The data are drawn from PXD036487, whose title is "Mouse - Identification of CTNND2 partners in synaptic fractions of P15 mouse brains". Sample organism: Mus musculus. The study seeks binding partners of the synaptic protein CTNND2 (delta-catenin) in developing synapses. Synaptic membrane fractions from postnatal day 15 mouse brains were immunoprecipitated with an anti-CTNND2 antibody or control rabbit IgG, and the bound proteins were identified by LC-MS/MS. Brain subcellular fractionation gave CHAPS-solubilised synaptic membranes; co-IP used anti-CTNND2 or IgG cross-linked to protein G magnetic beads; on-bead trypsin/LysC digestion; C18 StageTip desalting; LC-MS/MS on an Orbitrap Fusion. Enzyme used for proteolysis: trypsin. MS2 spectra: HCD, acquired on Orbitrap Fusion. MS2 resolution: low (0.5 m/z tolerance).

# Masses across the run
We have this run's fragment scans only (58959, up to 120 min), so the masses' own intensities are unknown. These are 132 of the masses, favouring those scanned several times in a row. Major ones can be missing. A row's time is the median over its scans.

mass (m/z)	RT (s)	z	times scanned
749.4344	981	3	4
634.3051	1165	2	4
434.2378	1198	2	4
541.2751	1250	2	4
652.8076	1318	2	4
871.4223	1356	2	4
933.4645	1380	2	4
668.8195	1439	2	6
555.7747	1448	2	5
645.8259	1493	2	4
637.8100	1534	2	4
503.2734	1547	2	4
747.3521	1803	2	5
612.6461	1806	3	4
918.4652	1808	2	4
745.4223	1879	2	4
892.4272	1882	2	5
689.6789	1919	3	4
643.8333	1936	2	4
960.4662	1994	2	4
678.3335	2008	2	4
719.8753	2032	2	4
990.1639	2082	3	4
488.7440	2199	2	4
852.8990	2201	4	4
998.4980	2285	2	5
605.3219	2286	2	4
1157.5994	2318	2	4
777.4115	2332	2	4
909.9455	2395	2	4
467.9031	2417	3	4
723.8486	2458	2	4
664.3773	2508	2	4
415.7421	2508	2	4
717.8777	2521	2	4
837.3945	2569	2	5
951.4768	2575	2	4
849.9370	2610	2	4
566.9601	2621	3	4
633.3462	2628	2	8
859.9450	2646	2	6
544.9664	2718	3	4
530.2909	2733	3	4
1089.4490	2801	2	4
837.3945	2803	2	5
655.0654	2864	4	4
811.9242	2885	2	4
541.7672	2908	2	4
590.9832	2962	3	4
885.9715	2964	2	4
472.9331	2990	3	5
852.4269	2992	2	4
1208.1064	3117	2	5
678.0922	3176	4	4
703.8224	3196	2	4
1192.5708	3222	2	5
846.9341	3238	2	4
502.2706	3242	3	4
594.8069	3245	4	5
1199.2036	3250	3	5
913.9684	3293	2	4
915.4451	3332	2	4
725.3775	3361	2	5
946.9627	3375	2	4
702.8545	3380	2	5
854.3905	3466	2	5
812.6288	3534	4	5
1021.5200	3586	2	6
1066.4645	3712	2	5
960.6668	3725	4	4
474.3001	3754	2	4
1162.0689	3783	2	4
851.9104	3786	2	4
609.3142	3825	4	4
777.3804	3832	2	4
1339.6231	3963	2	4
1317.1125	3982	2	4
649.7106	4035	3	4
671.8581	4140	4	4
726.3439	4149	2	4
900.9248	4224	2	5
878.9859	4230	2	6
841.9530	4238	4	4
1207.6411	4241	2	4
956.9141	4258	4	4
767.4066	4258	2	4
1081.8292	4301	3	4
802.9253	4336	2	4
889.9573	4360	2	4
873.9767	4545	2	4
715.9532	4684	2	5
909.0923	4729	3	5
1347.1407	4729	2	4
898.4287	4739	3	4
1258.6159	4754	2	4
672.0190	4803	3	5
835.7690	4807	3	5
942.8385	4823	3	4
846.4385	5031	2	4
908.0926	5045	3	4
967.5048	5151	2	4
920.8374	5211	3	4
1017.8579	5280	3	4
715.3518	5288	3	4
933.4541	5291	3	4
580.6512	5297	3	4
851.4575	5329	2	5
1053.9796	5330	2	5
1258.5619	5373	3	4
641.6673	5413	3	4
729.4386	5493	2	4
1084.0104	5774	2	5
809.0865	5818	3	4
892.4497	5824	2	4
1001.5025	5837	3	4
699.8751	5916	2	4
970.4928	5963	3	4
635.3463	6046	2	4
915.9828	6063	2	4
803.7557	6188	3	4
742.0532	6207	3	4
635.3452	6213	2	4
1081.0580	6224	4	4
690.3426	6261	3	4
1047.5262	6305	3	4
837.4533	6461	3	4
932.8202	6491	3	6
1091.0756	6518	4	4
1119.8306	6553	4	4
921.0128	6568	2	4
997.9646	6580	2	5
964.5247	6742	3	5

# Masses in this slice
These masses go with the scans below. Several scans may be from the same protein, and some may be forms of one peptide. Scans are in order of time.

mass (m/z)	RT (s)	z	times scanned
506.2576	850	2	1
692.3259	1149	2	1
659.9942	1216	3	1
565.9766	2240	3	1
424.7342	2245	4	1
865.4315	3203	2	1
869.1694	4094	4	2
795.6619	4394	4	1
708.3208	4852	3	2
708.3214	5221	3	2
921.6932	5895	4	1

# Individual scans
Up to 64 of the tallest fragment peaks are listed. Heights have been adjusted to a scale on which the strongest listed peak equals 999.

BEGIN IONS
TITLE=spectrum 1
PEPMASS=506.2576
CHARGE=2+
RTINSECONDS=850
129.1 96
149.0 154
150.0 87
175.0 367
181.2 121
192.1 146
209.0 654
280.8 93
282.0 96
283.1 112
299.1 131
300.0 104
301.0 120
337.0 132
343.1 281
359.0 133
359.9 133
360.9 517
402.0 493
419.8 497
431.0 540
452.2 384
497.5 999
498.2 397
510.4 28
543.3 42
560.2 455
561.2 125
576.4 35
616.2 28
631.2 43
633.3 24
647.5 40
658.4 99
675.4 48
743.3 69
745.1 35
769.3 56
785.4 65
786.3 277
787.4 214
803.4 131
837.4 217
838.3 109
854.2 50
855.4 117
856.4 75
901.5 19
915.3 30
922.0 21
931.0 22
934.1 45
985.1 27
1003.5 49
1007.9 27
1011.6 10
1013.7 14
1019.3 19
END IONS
Best hit: AHQDTQRR (0.98)
From: Catenin beta-1 (Ctnnb1, Q02248)
Assigned peaks:
mz,ion
175.0,y1
560.2,y4
280.8,y4²⁺
675.4,y5
803.4,y6
402.0,y6²⁺
209.0,b2
337.0,b3
452.2,b4
837.4,b7
543.3,y4-NH3
785.4,y6-H2O
786.3,y6-NH3
497.5,parent-H2O²⁺
498.2,parent-NH3²⁺
561.2,y4 isotope
838.3,b7 isotope

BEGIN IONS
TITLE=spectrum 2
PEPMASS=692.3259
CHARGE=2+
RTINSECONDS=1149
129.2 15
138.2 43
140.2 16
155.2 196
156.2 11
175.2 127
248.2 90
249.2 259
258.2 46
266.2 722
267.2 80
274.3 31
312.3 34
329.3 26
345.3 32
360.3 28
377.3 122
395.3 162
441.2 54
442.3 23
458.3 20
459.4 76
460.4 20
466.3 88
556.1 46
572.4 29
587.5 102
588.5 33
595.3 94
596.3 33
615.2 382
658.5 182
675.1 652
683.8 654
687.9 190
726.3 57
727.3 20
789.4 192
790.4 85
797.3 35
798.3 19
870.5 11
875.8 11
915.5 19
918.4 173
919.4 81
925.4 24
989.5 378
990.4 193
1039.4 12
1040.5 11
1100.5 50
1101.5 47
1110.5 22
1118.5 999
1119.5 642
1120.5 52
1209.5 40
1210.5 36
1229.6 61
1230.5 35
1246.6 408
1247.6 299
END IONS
Best hit: HQEAEMAQNAVR (0.99)
From: Catenin beta-1 (Ctnnb1, Q02248)
Assigned peaks:
mz,ion
175.2,y1
274.3,y2
345.3,y3
459.4,y4
587.5,y5
658.5,y6
789.4,y7
918.4,y8
989.5,y9
1118.5,y10
1246.6,y11
266.2,b2
395.3,b3
466.3,b4
595.3,b5
726.3,b6
797.3,b7
925.4,b8
1039.4,b9
1110.5,b10
1209.5,b11
441.2,y4-H2O
1100.5,y10-H2O
1229.6,y11-NH3
248.2,b2-H2O
249.2,b2-NH3
377.3,b3-H2O
460.4,y4 isotope
588.5,y5 isotope
596.3,b5 isotope
727.3,b6 isotope
790.4,y7 isotope
798.3,b7 isotope
919.4,y8 isotope
990.4,y9 isotope
1119.5,y10 isotope
1210.5,b11 isotope
1230.5,y11-NH3 isotope
1247.6,y11 isotope

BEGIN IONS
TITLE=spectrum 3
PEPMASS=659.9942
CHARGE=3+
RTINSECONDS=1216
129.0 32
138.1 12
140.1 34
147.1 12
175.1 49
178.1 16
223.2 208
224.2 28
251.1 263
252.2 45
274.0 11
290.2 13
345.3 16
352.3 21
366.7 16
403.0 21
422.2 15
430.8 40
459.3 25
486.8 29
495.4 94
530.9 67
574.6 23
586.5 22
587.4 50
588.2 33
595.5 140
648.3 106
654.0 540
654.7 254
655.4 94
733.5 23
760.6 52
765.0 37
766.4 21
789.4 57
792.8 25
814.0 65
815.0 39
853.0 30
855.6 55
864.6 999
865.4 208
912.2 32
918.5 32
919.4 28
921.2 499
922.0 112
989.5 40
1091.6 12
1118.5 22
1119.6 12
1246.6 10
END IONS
Compared with scan 2, the neutral mass is about 594.32 Da heavier. The peaks in common include that scan's y1, y3, y4, y5, y7, y8, y10 and y11.
Best hit: HLTSRHQEAEMAQNAVR (0.99)
From: Catenin beta-1 (Ctnnb1, Q02248)
Assigned peaks:
mz,ion
175.1,y1
345.3,y3
459.3,y4
587.4,y5
789.4,y7
918.5,y8
1118.5,y10
1246.6,y11
814.0,y14²⁺
864.6,y15²⁺
921.2,y16²⁺
251.1,b2
352.3,b3
430.8,b7²⁺
530.9,b9²⁺
760.6,b13²⁺
853.0,b15²⁺
912.2,y16-H2O²⁺
223.2,a2
495.4,y9²⁺ or b8²⁺
595.5,b10²⁺ or b5
654.0,parent-H2O³⁺
1119.6,y10 isotope

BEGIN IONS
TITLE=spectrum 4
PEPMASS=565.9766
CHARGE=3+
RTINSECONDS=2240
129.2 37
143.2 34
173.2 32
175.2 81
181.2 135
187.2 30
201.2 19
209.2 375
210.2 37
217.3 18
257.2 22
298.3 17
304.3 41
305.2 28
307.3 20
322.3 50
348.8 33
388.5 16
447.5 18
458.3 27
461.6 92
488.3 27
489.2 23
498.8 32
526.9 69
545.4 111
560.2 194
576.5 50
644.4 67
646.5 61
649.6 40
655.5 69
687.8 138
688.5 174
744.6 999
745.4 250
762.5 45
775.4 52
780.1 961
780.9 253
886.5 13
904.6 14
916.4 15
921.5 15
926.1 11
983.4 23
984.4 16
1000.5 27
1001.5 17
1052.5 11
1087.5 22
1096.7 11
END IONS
Best hit: HAIMRSPQMVSAIVR (0.99)
From: Catenin beta-1 (Ctnnb1, Q02248)
Assigned peaks:
mz,ion
175.2,y1
458.3,y4
545.4,y5
644.4,y6
1000.5,y9
1087.5,y10
687.8,y12²⁺
744.6,y13²⁺
780.1,y14²⁺
209.2,b2
322.3,b3
348.8,b6²⁺
921.5,b8
461.6,b8²⁺
1052.5,b9
526.9,b9²⁺
576.5,b10²⁺
655.5,b12²⁺
257.2,y2-NH3
304.3,b3-H2O
646.5,b12-H2O²⁺
181.2,a2
560.2,parent-H2O³⁺
1001.5,y9 isotope

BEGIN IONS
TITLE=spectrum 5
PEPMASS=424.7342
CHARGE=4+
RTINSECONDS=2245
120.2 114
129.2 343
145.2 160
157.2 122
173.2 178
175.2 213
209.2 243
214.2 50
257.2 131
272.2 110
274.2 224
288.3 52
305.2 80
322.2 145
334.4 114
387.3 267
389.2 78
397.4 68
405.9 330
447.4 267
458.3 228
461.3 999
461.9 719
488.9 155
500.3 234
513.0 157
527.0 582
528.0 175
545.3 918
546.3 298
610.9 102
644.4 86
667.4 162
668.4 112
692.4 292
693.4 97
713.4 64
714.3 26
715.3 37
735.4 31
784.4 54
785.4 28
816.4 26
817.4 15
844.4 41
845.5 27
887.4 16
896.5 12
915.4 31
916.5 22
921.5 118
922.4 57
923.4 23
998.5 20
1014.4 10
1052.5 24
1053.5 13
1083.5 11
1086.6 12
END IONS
Same neutral mass as scan 4, at another charge and at about the same time. Shared peaks include scan 4's b8, b8²⁺, b9, b9²⁺, y1, y4, y5 and y6.
Best hit: HAIMRSPQMVSAIVR (0.99)
From: Catenin beta-1 (Ctnnb1, Q02248)
Assigned peaks:
mz,ion
175.2,y1
274.2,y2
387.3,y3
458.3,y4
545.3,y5
644.4,y6
209.2,b2
322.2,b3
397.4,b7²⁺
921.5,b8
461.3,b8²⁺
1052.5,b9
527.0,b9²⁺
157.2,y1-H2O
257.2,y2-NH3
735.4,y13-H2O²⁺
610.9,b11-H2O²⁺
546.3,y5 isotope
922.4,b8 isotope
1053.5,b9 isotope

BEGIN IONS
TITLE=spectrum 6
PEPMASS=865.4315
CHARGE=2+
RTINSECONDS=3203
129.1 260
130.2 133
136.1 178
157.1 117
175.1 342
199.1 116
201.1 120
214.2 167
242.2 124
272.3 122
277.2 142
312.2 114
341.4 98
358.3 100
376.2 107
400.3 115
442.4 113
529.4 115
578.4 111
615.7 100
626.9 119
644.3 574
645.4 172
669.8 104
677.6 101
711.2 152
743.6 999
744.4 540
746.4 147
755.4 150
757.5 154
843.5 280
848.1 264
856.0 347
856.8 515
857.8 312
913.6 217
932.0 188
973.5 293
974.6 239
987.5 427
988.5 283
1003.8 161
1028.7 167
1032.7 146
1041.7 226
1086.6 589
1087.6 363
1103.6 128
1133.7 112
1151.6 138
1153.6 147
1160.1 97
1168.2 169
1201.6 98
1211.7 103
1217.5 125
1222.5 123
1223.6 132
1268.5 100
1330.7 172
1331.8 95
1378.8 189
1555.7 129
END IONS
Best hit: AGDREDITEPAICALR (0.99)
From: Catenin beta-1 (Ctnnb1, Q02248)
Assigned peaks:
mz,ion
175.1,y1
743.6,y7
973.5,y9
1086.6,y10
1201.6,y11
1330.7,y12
129.1,b2
400.3,b4
529.4,b5
644.3,b6
987.5,b9
578.4,b11²⁺
1268.5,b12
1555.7,b15
157.1,y1-H2O
856.8,parent-H2O²⁺
645.4,b6 isotope
744.4,y7 isotope
988.5,b9 isotope
1087.6,y10 isotope
1331.8,y12 isotope

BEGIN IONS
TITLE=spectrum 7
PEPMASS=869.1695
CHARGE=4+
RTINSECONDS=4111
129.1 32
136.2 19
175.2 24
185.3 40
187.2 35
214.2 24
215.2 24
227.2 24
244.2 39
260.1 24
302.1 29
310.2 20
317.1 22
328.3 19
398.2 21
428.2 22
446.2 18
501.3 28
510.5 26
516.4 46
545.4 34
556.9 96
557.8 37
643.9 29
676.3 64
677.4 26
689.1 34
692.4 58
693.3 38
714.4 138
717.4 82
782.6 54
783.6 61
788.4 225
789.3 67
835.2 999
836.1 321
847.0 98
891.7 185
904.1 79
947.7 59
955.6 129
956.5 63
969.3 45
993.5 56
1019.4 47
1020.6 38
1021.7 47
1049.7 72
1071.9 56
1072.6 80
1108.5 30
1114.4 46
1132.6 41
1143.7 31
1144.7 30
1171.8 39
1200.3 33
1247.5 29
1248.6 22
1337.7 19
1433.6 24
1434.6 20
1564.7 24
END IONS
Best hit: VRAAM(+15.99)FPETLDEGMQIPSTQFDAAHPTNVQR (0.99)
From: Catenin beta-1 (Ctnnb1, Q02248)
Assigned peaks:
mz,ion
175.2,y1
516.4,y4
714.4,y6
993.5,y9
1108.5,y10
835.2,y15²⁺
556.9,y15³⁺
891.7,y16²⁺
955.6,y17²⁺
1171.8,y21²⁺
398.2,b4
545.4,b5
692.4,b6
1019.4,b9
510.5,b9²⁺
1132.6,b10
1247.5,b11
1433.6,b13
717.4,b13²⁺
1564.7,b14
847.0,b15²⁺
310.2,b3-NH3
1020.6,b9 isotope
1248.6,b11 isotope
1434.6,b13 isotope

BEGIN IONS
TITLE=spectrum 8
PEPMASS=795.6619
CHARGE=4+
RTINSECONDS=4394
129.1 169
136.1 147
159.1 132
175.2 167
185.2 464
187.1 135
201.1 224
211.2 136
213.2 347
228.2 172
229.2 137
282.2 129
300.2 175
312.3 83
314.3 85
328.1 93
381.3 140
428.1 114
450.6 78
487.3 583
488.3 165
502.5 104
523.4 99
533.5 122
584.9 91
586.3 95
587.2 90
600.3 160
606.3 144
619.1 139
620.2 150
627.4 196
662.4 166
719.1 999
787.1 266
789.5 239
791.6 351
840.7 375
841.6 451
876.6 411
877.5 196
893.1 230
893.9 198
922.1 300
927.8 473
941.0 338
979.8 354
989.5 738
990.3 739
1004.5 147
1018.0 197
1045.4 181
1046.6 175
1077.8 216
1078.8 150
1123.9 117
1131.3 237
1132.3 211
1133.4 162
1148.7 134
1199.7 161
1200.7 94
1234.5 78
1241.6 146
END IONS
Best hit: VLSVCSSNKPAIVEAGGMQALGLHLTDPSQR with an M+1 precursor (0.30) or VLSVCSSN(+0.98)KPAIVEAGGMQALGLHLTDPSQR (0.25) or VLSVCSSNKPAIVEAGGMQ(+0.98)ALGLHLTDPSQR (0.20) or anything else (0.25)
From: Catenin beta-1 (Ctnnb1, Q02248), if the peptide is right
Assigned peaks (best match):
mz,ion
175.2,y1
487.3,y4
619.1,y11²⁺
840.7,y16²⁺
876.6,y17²⁺
584.9,y17³⁺
941.0,y18²⁺
990.3,y19²⁺
1131.3,y22²⁺
989.5,y29³⁺
213.2,b2
300.2,b3
502.5,b5
1199.7,b12
600.3,b12²⁺
282.2,b3-H2O
381.3,b4-H2O
450.6,b9-H2O²⁺
185.2,a2
927.8,y27³⁺ or b19-H2O²⁺
488.3,y4 isotope
1200.7,b12 isotope

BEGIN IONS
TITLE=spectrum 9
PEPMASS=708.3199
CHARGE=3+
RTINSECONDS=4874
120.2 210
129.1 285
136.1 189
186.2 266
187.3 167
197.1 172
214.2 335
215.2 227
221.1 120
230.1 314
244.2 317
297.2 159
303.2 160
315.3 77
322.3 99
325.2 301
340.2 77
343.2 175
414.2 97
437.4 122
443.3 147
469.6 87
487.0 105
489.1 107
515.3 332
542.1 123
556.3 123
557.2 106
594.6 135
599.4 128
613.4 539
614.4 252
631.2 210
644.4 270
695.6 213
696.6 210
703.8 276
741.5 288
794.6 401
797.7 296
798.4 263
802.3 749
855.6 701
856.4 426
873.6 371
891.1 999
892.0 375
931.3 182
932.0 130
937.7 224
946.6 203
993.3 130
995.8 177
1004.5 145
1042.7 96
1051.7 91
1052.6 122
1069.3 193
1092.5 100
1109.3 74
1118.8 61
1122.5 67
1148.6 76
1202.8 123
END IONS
Best hit: (+42.01)-ATQADLM(+15.99)ELDMAMEPDRK (0.50) or (+42.01)-ATQADLMELDMAM(+15.99)EPDRK (0.30) or (+42.01)-ATQADLMELDM(+15.99)AMEPDRK (0.20)
The doubt is over which residue is modified.
From: Catenin beta-1 (Ctnnb1, Q02248)
Assigned peaks (best match):
mz,ion
303.2,y2
515.3,y4
644.4,y5
1092.5,y9
741.5,y12²⁺
855.6,y14²⁺
891.1,y15²⁺
343.2,b3
414.2,b4
129.1,y1-H2O
197.1,b2-H2O
325.2,b3-H2O
315.3,a3

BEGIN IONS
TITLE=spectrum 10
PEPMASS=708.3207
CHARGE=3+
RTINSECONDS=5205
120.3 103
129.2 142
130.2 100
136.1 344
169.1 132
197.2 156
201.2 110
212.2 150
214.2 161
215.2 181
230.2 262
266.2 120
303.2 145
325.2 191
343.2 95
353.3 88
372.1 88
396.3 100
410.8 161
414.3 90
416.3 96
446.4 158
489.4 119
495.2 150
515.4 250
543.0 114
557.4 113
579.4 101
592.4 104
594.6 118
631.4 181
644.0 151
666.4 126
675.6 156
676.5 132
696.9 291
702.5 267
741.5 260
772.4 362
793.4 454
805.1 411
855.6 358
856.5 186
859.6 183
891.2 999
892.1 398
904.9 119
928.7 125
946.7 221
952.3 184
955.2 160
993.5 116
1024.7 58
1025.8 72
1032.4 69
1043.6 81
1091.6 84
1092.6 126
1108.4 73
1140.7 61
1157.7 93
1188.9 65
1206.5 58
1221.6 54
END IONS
Best hit: (+42.01)-ATQADLMELDMAM(+15.99)EPDRK (0.85) or (+42.01)-ATQADLMELDM(+15.99)AMEPDRK (0.15)
The doubt is over which residue is modified.
From: Catenin beta-1 (Ctnnb1, Q02248)
Assigned peaks (best match):
mz,ion
303.2,y2
515.4,y4
993.5,y8
1108.4,y9
1221.6,y10
741.5,y12²⁺
855.6,y14²⁺
891.2,y15²⁺
594.6,y15³⁺
955.2,y16²⁺
215.2,b2
343.2,b3
414.3,b4
631.4,b11²⁺
805.1,b14²⁺
325.2,b3-H2O
396.3,b4-H2O or y6²⁺
702.5,parent-H2O³⁺

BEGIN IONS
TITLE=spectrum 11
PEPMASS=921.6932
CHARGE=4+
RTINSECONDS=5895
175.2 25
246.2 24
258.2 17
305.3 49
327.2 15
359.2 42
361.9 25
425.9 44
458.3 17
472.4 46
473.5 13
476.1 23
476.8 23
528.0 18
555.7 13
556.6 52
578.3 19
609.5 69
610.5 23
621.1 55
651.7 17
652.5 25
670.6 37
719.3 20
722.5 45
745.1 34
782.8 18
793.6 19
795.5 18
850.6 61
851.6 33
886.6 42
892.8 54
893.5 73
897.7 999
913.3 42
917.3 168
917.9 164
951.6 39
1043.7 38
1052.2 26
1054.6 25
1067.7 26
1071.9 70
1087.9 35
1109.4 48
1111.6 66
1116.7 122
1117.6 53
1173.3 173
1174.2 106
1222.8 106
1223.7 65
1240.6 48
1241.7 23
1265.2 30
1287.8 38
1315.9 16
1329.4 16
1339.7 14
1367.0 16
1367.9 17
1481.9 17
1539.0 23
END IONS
Best hit: RTSMGGT(+79.97)QQQFVEGVRMEEIVEGCTGALHILAR (0.45) or RTS(+79.97)MGGTQQQFVEGVRMEEIVEGCTGALHILAR (0.40) or RT(+79.97)SMGGTQQQFVEGVRMEEIVEGCTGALHILAR (0.05)
The doubt is over which residue is modified.
From: Catenin beta-1 (Ctnnb1, Q02248)
Assigned peaks (best match):
mz,ion
175.2,y1
246.2,y2
359.2,y3
472.4,y4
609.5,y5
305.3,y5²⁺
722.5,y6
361.9,y6²⁺
850.6,y8
425.9,y8²⁺
951.6,y9
1054.6,y10
1111.6,y11
1240.6,y12
621.1,y12²⁺
670.6,y13²⁺
1265.2,y23²⁺
258.2,b2
1052.2,b18²⁺
1116.7,b19²⁺
1173.3,b20²⁺
1222.8,b21²⁺
652.5,b12-H3PO4²⁺
1067.7,b19-H3PO4²⁺
897.7,parent-H3PO4⁴⁺
917.3,parent-H2O⁴⁺
473.5,y4 isotope
610.5,y5 isotope
851.6,y8 isotope
1241.7,y12 isotope

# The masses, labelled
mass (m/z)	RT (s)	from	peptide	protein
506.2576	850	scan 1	AHQDTQRR	Ctnnb1
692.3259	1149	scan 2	HQEAEMAQNAVR	Ctnnb1
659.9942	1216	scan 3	HLTSRHQEAEMAQNAVR	Ctnnb1
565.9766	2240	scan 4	HAIMRSPQMVSAIVR	Ctnnb1
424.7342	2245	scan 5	HAIMRSPQMVSAIVR	Ctnnb1
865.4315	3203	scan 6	AGDREDITEPAICALR	Ctnnb1
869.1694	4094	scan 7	VRAAM(+15.99)FPETLDEGMQIPSTQFDAAHPTNVQR	Ctnnb1
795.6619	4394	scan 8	VLSVCSSNKPAIVEAGGMQALGLHLTDPSQR with an M+1 precursor (only a guess)	Ctnnb1, if the peptide is right
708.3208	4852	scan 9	(+42.01)-ATQADLM(+15.99)ELDMAMEPDRK (site uncertain)	Ctnnb1
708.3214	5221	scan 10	(+42.01)-ATQADLMELDMAM(+15.99)EPDRK (site uncertain)	Ctnnb1
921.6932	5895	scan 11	RTSMGGT(+79.97)QQQFVEGVRMEEIVEGCTGALHILAR (site uncertain)	Ctnnb1

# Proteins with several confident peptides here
- Scans 1, 2, 3, 4, 5, 6, 7, 9, 10 and 11: 8 peptides of Catenin beta-1 (Ctnnb1, Q02248). These scans cover residues 2-19, 94-124, 186-200, 454-486 and 543-582 of its 781 residues. Scan 8 may belong here too.